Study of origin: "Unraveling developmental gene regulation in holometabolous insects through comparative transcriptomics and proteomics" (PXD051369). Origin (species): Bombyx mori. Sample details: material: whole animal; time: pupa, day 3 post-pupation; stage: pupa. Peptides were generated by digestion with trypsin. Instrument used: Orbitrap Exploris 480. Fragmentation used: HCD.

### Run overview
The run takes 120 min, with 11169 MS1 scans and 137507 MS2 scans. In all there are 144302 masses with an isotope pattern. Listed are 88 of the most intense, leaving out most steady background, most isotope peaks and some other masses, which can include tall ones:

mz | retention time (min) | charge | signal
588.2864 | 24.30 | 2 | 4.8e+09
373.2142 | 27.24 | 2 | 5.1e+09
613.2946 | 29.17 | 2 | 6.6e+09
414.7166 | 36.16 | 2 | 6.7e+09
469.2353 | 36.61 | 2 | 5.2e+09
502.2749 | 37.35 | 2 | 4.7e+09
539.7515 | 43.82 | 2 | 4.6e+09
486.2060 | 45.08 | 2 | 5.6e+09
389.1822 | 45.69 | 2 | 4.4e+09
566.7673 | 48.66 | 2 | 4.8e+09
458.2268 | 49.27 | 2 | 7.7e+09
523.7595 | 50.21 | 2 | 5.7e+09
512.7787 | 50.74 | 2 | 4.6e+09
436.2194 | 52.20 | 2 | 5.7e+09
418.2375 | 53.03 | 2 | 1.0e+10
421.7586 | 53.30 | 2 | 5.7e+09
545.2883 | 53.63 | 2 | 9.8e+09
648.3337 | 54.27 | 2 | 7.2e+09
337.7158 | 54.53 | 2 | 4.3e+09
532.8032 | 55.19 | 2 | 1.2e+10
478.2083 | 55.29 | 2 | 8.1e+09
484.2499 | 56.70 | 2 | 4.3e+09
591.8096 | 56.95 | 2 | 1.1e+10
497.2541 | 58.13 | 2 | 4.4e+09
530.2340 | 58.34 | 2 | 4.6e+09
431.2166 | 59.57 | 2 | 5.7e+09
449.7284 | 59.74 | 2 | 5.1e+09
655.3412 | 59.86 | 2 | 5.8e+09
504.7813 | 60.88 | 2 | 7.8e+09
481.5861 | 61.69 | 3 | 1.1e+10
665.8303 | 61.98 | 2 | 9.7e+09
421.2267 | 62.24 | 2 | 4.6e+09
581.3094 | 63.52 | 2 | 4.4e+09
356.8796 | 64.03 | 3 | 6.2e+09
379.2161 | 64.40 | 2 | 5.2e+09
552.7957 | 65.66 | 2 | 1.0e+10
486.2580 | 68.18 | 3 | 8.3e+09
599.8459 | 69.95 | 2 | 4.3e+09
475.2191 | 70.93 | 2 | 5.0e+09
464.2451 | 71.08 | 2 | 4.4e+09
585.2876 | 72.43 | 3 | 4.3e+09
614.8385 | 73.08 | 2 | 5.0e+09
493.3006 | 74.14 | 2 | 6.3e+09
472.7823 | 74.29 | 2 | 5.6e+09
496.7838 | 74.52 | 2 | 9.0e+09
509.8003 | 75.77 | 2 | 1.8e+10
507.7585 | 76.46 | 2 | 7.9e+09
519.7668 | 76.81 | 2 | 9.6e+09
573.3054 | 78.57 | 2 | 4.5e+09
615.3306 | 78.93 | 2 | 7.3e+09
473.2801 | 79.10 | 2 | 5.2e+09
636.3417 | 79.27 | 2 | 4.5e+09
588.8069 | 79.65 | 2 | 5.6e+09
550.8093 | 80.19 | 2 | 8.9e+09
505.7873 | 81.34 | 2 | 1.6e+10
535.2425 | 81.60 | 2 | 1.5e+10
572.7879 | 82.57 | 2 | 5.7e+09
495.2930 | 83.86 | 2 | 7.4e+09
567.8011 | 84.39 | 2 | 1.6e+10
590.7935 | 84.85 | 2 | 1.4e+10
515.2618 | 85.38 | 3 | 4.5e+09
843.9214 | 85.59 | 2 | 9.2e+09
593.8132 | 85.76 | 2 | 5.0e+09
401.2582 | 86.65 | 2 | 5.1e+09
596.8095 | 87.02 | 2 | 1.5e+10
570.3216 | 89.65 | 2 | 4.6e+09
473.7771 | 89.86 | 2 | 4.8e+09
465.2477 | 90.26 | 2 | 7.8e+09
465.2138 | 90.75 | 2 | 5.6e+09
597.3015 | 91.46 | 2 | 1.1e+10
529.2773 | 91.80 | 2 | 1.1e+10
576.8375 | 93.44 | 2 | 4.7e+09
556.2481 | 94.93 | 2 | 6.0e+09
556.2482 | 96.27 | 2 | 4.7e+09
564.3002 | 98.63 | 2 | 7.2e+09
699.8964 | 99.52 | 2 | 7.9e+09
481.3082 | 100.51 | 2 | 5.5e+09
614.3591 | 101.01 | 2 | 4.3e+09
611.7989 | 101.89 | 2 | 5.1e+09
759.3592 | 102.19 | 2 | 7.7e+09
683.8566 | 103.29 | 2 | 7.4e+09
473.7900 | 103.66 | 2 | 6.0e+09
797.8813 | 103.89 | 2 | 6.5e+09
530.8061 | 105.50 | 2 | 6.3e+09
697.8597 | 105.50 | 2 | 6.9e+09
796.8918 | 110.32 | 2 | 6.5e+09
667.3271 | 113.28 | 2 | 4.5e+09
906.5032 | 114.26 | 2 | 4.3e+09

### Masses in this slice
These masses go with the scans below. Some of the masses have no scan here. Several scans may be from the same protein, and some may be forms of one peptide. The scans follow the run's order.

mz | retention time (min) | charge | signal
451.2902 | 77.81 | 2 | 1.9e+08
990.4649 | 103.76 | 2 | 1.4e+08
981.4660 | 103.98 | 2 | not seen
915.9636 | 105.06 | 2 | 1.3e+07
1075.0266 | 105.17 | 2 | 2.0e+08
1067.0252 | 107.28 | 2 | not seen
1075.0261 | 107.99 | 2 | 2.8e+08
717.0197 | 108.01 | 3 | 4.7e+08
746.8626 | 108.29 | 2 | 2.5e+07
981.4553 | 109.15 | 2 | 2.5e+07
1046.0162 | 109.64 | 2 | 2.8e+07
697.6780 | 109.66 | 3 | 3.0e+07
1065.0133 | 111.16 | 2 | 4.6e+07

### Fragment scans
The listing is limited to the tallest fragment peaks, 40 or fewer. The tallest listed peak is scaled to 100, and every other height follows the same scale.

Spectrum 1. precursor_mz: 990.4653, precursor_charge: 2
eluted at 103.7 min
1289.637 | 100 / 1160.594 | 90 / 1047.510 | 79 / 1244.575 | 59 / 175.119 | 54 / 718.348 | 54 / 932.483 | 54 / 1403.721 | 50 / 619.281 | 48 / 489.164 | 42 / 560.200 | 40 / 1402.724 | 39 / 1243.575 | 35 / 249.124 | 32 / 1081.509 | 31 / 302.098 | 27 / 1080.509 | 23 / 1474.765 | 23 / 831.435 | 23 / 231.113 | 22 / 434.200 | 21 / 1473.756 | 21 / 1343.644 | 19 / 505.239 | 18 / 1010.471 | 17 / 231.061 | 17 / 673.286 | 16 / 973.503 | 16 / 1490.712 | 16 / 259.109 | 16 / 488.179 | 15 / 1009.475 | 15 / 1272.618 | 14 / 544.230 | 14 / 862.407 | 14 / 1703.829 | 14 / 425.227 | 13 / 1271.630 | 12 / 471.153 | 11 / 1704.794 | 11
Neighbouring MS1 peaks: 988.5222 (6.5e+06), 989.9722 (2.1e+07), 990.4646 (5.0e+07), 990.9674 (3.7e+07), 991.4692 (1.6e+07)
Interpretation: EFN(+0.98)DALELDTIVNASGDR
Confidence: 0.95
Source protein: a variant or close relative of Low molecular mass lipoprotein PBMHP-12 (P09335)
Explained peaks: 175.119 -> y1; 231.061 -> internal N(+0.98)D; 249.124 -> a2; 259.109 -> b2-H2O; 302.098 -> internal N(+0.98)DA; 434.200 -> y4; 489.164 -> b4-H2O; 505.239 -> y5; 560.200 -> b5-H2O; 619.281 -> y6; 673.286 -> b6-H2O; 718.348 -> y7; 831.435 -> y8; 932.483 -> y9; 1047.510 -> y10; 1160.594 -> y11; 1244.575 -> b11-H2O; 1271.630 -> y12-H2O; 1272.618 -> y12-NH3; 1289.637 -> y12; 1343.644 -> b12-H2O; 1402.724 -> y13; 1403.721 -> y13 M+1; 1473.756 -> y14; 1474.765 -> y14 M+1

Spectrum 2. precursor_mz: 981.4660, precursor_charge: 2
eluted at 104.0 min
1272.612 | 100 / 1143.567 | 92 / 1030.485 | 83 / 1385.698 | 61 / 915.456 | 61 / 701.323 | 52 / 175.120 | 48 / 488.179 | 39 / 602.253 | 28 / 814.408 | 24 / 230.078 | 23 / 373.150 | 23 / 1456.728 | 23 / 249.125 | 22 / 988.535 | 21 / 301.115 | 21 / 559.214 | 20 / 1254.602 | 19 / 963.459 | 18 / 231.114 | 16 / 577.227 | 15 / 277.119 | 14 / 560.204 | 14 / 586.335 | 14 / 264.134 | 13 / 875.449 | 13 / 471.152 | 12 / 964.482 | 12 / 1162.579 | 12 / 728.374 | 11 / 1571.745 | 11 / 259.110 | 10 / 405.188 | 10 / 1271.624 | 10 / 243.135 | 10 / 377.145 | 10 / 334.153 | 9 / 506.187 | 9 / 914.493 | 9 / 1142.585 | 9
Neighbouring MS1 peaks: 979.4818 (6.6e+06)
Interpretation: EFNDALELDTIVN(-17.03)ASGDR
Confidence: 0.35
Other contenders: anything else 0.65
Source protein: a variant or close relative of Low molecular mass lipoprotein PBMHP-12 (P09335), if the peptide is right
Explained peaks: 175.120 -> y1; 230.078 -> internal ND; 243.135 -> internal LE; 249.125 -> a2; 259.110 -> b2-H2O; 277.119 -> b2; 301.115 -> internal NDA; 373.150 -> b3-H2O; 377.145 -> internal FND; 488.179 -> b4-H2O; 506.187 -> b4; 559.214 -> b5-H2O; 560.204 -> b5-NH3; 577.227 -> b5; 602.253 -> y6; 701.323 -> y7; 814.408 -> y8; 915.456 -> y9; 1030.485 -> y10; 1143.567 -> y11; 1254.602 -> y12-H2O; 1272.612 -> y12; 1385.698 -> y13; 1456.728 -> y14

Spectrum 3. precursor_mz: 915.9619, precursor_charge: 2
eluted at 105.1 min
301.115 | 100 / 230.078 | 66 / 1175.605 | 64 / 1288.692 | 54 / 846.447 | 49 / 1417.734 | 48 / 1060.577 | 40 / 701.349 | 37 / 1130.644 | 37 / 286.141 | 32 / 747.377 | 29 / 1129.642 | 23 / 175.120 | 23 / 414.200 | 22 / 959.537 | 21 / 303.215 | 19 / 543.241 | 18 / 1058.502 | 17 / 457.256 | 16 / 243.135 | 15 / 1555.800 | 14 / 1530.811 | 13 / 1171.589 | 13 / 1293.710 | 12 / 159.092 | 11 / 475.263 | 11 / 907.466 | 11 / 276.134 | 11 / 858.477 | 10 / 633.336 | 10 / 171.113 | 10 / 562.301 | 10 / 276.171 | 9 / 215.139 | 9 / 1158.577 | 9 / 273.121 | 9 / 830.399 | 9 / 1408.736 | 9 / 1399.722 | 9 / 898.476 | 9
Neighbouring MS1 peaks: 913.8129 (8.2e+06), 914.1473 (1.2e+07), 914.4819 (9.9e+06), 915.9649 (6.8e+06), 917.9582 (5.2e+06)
Interpretation: NDALELDTIVNASGDRK
Confidence: 0.99
Source protein: a variant or close relative of Low molecular mass lipoprotein PBMHP-12 (P09335)
Explained peaks: 215.139 -> internal TI; 230.078 -> b2; 243.135 -> internal LE; 273.121 -> a3; 301.115 -> b3; 303.215 -> y2; 414.200 -> b4; 457.256 -> y4-H2O; 475.263 -> y4; 543.241 -> b5; 562.301 -> y5; 633.336 -> y6; 747.377 -> y7; 846.447 -> y8; 959.537 -> y9; 1060.577 -> y10; 1158.577 -> y11-NH3; 1175.605 -> y11; 1288.692 -> y12; 1399.722 -> y13-H2O; 1417.734 -> y13; 1530.811 -> y14

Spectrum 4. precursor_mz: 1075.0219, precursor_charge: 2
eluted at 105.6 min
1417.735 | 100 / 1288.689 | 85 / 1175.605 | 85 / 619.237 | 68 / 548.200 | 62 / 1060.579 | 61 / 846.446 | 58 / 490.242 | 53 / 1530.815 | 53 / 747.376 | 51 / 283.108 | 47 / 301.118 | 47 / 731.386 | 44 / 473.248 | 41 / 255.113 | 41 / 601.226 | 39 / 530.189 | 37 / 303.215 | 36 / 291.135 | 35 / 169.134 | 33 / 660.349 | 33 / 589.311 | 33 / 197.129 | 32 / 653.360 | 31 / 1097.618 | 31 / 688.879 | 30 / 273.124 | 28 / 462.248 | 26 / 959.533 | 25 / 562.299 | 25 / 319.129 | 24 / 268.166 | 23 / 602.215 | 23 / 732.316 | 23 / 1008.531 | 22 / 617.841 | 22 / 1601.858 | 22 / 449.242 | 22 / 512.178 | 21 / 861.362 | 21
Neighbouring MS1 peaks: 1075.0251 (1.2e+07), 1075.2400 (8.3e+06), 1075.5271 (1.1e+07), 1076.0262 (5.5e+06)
Relative to scan 3, this peptide measures about 318.12 Da heavier. Shared peaks include scan 3's y7, y8, y9, y10, y11, y12, y13 and y14. Shifted by that mass: scan 3's b2 to 548.200 (b4 here), b3 to 619.237 (b5 here), b4 to 732.316 (b6 here), b5 to 861.362 (b7 here).
Interpretation: (+42.01)-EFNDALELDTIVNASGDRK
Confidence: 0.80
Other contenders: anything else 0.20
Source protein: a variant or close relative of Low molecular mass lipoprotein PBMHP-12 (P09335), if the peptide is right
Explained peaks: 291.135 -> a2; 301.118 -> b2-H2O; 303.215 -> y2; 319.129 -> b2; 530.189 -> b4-H2O; 548.200 -> b4; 562.299 -> y5; 601.226 -> b5-H2O; 602.215 -> b5-NH3; 619.237 -> b5; 732.316 -> b6; 747.376 -> y7; 846.446 -> y8; 861.362 -> b7; 959.533 -> y9; 1060.579 -> y10; 1175.605 -> y11; 1288.689 -> y12; 1417.735 -> y13; 1530.815 -> y14; 1601.858 -> y15

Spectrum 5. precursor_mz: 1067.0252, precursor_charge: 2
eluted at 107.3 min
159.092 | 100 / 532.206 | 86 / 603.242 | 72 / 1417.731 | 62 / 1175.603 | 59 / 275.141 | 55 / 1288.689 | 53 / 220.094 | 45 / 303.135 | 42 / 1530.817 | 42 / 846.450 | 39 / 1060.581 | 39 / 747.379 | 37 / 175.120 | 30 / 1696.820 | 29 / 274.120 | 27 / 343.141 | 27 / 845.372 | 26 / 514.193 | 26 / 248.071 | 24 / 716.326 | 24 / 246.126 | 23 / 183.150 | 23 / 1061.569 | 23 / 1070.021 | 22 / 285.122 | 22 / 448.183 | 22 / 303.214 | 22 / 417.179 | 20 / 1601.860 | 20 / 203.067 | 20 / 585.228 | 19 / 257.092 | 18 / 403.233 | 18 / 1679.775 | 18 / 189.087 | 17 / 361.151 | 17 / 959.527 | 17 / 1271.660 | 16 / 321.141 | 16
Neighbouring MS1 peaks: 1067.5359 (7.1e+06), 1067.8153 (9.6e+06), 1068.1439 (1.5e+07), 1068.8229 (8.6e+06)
Compared with scan 3, this peptide measures about 302.13 Da heavier. Recurring here: that scan's y7, y8, y9, y10, y11, y12, y13 and y14. Moved by the same mass: that scan's b2 to 532.206 (b4 here), b3 to 603.242 (b5 here), b4 to 716.326 (b6 here), b5 to 845.372 (b7 here).
Interpretation: (+26.02)-EFNDALELDTIVNASGDRK
Confidence: 0.85
Other contenders: anything else 0.15
Source protein: a variant or close relative of Low molecular mass lipoprotein PBMHP-12 (P09335)
Explained peaks: 275.141 -> a2; 285.122 -> b2-H2O; 303.135 -> b2; 303.214 -> y2; 417.179 -> b3; 448.183 -> internal FNDA; 514.193 -> b4-H2O; 532.206 -> b4; 585.228 -> b5-H2O; 603.242 -> b5; 716.326 -> b6; 747.379 -> y7; 845.372 -> b7; 846.450 -> y8; 959.527 -> y9; 1060.581 -> y10; 1175.603 -> y11; 1271.660 -> y12-NH3; 1288.689 -> y12; 1417.731 -> y13; 1530.817 -> y14; 1601.860 -> y15

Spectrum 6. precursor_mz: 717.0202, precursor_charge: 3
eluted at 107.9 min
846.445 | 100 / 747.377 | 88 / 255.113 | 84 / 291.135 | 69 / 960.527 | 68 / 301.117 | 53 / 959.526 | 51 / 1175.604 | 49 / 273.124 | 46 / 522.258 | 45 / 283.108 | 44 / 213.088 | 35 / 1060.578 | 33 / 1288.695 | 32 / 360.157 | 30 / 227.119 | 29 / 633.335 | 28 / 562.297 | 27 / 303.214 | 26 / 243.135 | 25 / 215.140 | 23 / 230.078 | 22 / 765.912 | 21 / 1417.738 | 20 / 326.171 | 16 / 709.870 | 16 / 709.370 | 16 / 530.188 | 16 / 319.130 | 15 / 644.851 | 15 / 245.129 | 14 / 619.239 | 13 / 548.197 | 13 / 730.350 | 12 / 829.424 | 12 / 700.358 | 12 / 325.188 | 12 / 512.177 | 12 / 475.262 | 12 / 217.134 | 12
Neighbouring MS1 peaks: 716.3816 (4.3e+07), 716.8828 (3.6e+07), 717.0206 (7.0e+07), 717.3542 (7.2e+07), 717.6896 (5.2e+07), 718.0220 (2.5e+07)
Compared with scan 5, this peptide measures about 16.00 Da heavier. Shared peaks include that scan's y2, y7, y8, y9, y10, y11, y12 and y13. Moved by the same mass: that scan's b2 to 319.130, b4 to 548.197, b5 to 619.239.
Interpretation: (+42.01)-EFNDALELDTIVNASGDRK
Confidence: 0.85
Other contenders: anything else 0.15
Source protein: a variant or close relative of Low molecular mass lipoprotein PBMHP-12 (P09335)
Explained peaks: 215.140 -> internal TI; 230.078 -> internal ND; 243.135 -> internal LE; 291.135 -> a2; 301.117 -> b2-H2O; 303.214 -> y2; 319.130 -> b2; 475.262 -> y4; 530.188 -> b4-H2O; 548.197 -> b4; 562.297 -> y5; 619.239 -> b5; 633.335 -> y6; 644.851 -> y12²⁺; 700.358 -> y13-H2O²⁺; 709.370 -> y13²⁺; 709.870 -> y13²⁺ M+1; 730.350 -> y7-NH3; 747.377 -> y7; 765.912 -> y14²⁺; 829.424 -> y8-NH3; 846.445 -> y8; 959.526 -> y9; 1060.578 -> y10; 1175.604 -> y11; 1288.695 -> y12; 1417.738 -> y13

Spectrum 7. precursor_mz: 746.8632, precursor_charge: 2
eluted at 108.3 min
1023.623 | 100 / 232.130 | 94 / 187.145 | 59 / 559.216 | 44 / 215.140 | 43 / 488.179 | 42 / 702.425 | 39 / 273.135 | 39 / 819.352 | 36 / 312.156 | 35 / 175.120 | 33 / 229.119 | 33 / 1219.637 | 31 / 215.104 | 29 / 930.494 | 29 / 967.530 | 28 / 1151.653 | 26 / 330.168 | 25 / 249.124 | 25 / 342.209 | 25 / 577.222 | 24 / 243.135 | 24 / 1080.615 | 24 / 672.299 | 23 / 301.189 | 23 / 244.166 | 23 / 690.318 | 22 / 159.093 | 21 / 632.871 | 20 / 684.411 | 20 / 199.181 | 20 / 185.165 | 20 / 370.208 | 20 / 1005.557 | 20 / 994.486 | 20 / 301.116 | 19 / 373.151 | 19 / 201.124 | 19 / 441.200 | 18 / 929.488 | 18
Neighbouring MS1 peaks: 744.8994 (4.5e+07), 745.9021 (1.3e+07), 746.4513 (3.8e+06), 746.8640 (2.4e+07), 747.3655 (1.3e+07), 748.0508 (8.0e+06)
Interpretation: EFNDALELDTIVN
Confidence: 0.90
Source protein: a variant or close relative of Low molecular mass lipoprotein PBMHP-12 (P09335)
Explained peaks: 215.104 -> y2-NH3; 232.130 -> y2; 249.124 -> a2; 301.116 -> internal NDA; 312.156 -> internal LDT-H2O; 330.168 -> internal LDT; 373.151 -> b3-H2O; 488.179 -> b4-H2O; 559.216 -> b5-H2O; 577.222 -> b5; 672.299 -> b6-H2O; 690.318 -> b6; 819.352 -> b7

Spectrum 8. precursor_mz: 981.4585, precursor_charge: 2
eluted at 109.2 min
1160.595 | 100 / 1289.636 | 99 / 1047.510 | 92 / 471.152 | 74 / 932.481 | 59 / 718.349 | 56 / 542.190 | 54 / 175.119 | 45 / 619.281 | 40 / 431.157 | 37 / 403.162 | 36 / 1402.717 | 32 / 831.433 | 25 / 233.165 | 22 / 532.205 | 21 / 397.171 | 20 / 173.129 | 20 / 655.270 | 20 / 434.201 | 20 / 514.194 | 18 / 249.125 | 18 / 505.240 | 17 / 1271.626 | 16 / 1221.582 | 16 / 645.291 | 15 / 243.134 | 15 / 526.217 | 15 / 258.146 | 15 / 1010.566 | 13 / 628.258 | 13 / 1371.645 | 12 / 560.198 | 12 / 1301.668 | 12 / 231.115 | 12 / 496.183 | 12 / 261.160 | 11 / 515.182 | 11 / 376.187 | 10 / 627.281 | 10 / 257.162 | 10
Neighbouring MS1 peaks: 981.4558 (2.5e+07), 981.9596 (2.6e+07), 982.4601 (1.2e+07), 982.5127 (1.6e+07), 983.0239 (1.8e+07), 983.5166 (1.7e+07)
Relative to scan 1, the neutral mass is about 18.01 Da lighter. Shared peaks include scan 1's y6, y7, y8, y9, y10, y11, y12 and y13.
Interpretation: EFN(-17.03)DALELDTIVNASGDR
Confidence: 0.70
Other contenders: anything else 0.30
Source protein: a variant or close relative of Low molecular mass lipoprotein PBMHP-12 (P09335), if the peptide is right
Explained peaks: 175.119 -> y1; 243.134 -> internal LE; 249.125 -> a2; 397.171 -> internal N(-17.03)DAL; 431.157 -> internal FN(-17.03)DA; 434.201 -> y4; 471.152 -> b4-H2O; 505.240 -> y5; 532.205 -> a5; 542.190 -> b5-H2O; 560.198 -> b5; 619.281 -> y6; 655.270 -> b6-H2O; 718.349 -> y7; 831.433 -> y8; 932.481 -> y9; 1047.510 -> y10; 1160.595 -> y11; 1271.626 -> y12-H2O; 1289.636 -> y12; 1402.717 -> y13

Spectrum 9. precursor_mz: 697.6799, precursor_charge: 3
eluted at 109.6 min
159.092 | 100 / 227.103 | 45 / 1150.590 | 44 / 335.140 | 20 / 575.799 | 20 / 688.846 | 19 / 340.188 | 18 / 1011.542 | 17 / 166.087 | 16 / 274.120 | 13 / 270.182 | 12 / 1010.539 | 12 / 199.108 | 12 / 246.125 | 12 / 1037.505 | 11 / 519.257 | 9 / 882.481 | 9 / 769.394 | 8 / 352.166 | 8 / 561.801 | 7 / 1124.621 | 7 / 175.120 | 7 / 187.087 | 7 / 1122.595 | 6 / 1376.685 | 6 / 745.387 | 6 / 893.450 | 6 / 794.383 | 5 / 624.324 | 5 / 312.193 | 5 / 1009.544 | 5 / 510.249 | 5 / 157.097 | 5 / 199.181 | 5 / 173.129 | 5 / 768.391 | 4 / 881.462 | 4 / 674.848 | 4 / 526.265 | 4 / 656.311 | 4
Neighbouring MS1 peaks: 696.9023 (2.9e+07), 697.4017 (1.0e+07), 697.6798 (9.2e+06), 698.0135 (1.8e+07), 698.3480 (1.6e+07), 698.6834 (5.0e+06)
Interpretation: KAVGHDGEVSGLPEIYSWF
Confidence: 0.99
Source protein: a variant or close relative of Low molecular mass lipoprotein PBMHP-12 (P09335)
Explained peaks: 157.097 -> internal VG; 159.092 -> imm. W; 166.087 -> y1; 199.108 -> internal PE-CO; 227.103 -> internal PE; 246.125 -> internal SW-CO; 274.120 -> internal SW; 340.188 -> internal LPE; 352.166 -> y2; 510.249 -> b11-H2O²⁺; 519.257 -> b11²⁺; 575.799 -> b12²⁺; 624.324 -> b13²⁺; 688.846 -> b14²⁺; 745.387 -> b15²⁺; 794.383 -> b8; 893.450 -> b9; 1037.505 -> b11; 1122.595 -> a12; 1150.590 -> b12; 1376.685 -> b14

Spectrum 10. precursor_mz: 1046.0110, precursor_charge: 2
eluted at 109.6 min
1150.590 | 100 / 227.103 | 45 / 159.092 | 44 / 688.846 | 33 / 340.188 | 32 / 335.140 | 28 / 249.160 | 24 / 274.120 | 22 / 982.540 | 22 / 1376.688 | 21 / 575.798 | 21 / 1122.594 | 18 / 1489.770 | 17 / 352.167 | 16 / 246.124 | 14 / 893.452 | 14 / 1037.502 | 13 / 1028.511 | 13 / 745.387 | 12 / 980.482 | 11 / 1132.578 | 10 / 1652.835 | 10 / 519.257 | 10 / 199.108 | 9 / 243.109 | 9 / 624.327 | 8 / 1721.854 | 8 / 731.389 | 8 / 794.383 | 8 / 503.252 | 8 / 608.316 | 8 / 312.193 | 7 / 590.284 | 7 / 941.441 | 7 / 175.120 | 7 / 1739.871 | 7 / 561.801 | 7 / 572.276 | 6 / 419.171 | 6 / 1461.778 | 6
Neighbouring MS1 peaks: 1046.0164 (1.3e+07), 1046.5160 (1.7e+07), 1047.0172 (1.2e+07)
Same neutral mass as scan 9, at another charge and at about the same time. Shared peaks include that scan's b11²⁺, b12, b12²⁺, b13²⁺, b14, b14²⁺, b15²⁺ and y2.
Interpretation: KAVGHDGEVSGLPEIYSWF
Confidence: 0.99
Source protein: a variant or close relative of Low molecular mass lipoprotein PBMHP-12 (P09335)
Explained peaks: 159.092 -> imm. W; 199.108 -> internal PE-CO; 227.103 -> internal PE; 246.124 -> internal SW-CO; 274.120 -> internal SW; 340.188 -> internal LPE; 352.167 -> y2; 503.252 -> internal PEIY; 519.257 -> b11²⁺; 575.798 -> b12²⁺; 590.284 -> internal PEIYS; 608.316 -> b6; 624.327 -> b13²⁺; 688.846 -> b14²⁺; 745.387 -> b15²⁺; 794.383 -> b8; 893.452 -> b9; 941.441 -> y7; 980.482 -> b10; 1037.502 -> b11; 1122.594 -> a12; 1132.578 -> b12-H2O; 1150.590 -> b12; 1376.688 -> b14; 1461.778 -> a15; 1489.770 -> b15; 1652.835 -> b16; 1721.854 -> b17-H2O; 1739.871 -> b17

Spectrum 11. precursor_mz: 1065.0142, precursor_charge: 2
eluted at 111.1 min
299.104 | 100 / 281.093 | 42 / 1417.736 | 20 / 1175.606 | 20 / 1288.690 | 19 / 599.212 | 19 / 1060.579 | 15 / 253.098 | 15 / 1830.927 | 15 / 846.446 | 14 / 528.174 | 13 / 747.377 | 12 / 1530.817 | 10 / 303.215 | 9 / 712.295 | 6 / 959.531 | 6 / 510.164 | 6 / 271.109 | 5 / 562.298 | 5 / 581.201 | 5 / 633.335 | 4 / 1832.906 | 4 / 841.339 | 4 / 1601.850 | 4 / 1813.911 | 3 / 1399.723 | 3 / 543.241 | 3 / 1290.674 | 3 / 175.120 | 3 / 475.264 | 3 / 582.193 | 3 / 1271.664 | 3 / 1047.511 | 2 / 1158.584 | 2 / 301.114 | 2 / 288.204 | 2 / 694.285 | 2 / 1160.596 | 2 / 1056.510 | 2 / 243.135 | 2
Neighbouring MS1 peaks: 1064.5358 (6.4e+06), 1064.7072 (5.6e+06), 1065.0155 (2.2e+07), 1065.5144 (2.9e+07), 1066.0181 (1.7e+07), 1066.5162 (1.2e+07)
Compared with scan 5, the neutral mass is about 4.02 Da lighter. Shared peaks include scan 5's y8, y9, y10, y11, y12, y13, y14 and y15. Shifted by that mass: that scan's b4 to 528.174, b5 to 599.212, b6 to 712.295, b7 to 841.339.
Interpretation: EFNDALELDTIVNASGDRK, carrying a sodium ion in place of a proton (+21.982 Da) at an undetermined site
Confidence: 0.90
Source protein: a variant or close relative of Low molecular mass lipoprotein PBMHP-12 (P09335)
Explained peaks: 243.135 -> internal LE; 271.109 -> a2; 281.093 -> b2-H2O; 299.104 -> b2; 301.114 -> internal NDA; 303.215 -> y2; 475.264 -> y4; 510.164 -> b4-H2O; 528.174 -> b4; 562.298 -> y5; 581.201 -> b5-H2O; 599.212 -> b5; 633.335 -> y6; 694.285 -> b6-H2O; 712.295 -> b6; 747.377 -> y7; 841.339 -> b7; 846.446 -> y8; 959.531 -> y9; 1056.510 -> precursor-NH3²⁺; 1060.579 -> y10; 1158.584 -> y11-NH3; 1175.606 -> y11; 1271.664 -> y12-NH3; 1288.690 -> y12; 1399.723 -> y13-H2O; 1417.736 -> y13; 1530.817 -> y14; 1601.850 -> y15; 1813.911 -> y17-NH3; 1830.927 -> y17

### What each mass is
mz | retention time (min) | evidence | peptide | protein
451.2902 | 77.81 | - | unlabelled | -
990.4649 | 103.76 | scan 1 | EFN(+0.98)DALELDTIVNASGDR | a variant or close relative of Low molecular mass lipoprotein PBMHP-12 (P09335)
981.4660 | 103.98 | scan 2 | EFNDALELDTIVN(-17.03)ASGDR (only a guess) | a variant or close relative of Low molecular mass lipoprotein PBMHP-12 (P09335), if the peptide is right
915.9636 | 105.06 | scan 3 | NDALELDTIVNASGDRK | a variant or close relative of Low molecular mass lipoprotein PBMHP-12 (P09335)
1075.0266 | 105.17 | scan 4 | (+42.01)-EFNDALELDTIVNASGDRK (uncertain) | a variant or close relative of Low molecular mass lipoprotein PBMHP-12 (P09335), if the peptide is right
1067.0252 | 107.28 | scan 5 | (+26.02)-EFNDALELDTIVNASGDRK | a variant or close relative of Low molecular mass lipoprotein PBMHP-12 (P09335)
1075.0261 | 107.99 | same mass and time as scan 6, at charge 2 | (+42.01)-EFNDALELDTIVNASGDRK | a variant or close relative of Low molecular mass lipoprotein PBMHP-12 (P09335)
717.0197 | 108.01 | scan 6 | (+42.01)-EFNDALELDTIVNASGDRK | a variant or close relative of Low molecular mass lipoprotein PBMHP-12 (P09335)
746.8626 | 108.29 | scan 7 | EFNDALELDTIVN | a variant or close relative of Low molecular mass lipoprotein PBMHP-12 (P09335)
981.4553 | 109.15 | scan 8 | EFN(-17.03)DALELDTIVNASGDR (uncertain) | a variant or close relative of Low molecular mass lipoprotein PBMHP-12 (P09335), if the peptide is right
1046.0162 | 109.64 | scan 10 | KAVGHDGEVSGLPEIYSWF | a variant or close relative of Low molecular mass lipoprotein PBMHP-12 (P09335)
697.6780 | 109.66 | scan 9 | KAVGHDGEVSGLPEIYSWF | a variant or close relative of Low molecular mass lipoprotein PBMHP-12 (P09335)
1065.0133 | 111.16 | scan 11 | EFNDALELDTIVNASGDRK + a sodium ion in place of a proton (+21.982 Da) (site open) | a variant or close relative of Low molecular mass lipoprotein PBMHP-12 (P09335)

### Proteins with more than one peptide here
- Scans 1, 3, 5, 6, 7, 9, 10 and 11: 5 peptides of Low molecular mass lipoprotein PBMHP-12 (P09335) or of its close relatives. Scans 2, 4 and 8 may belong here too.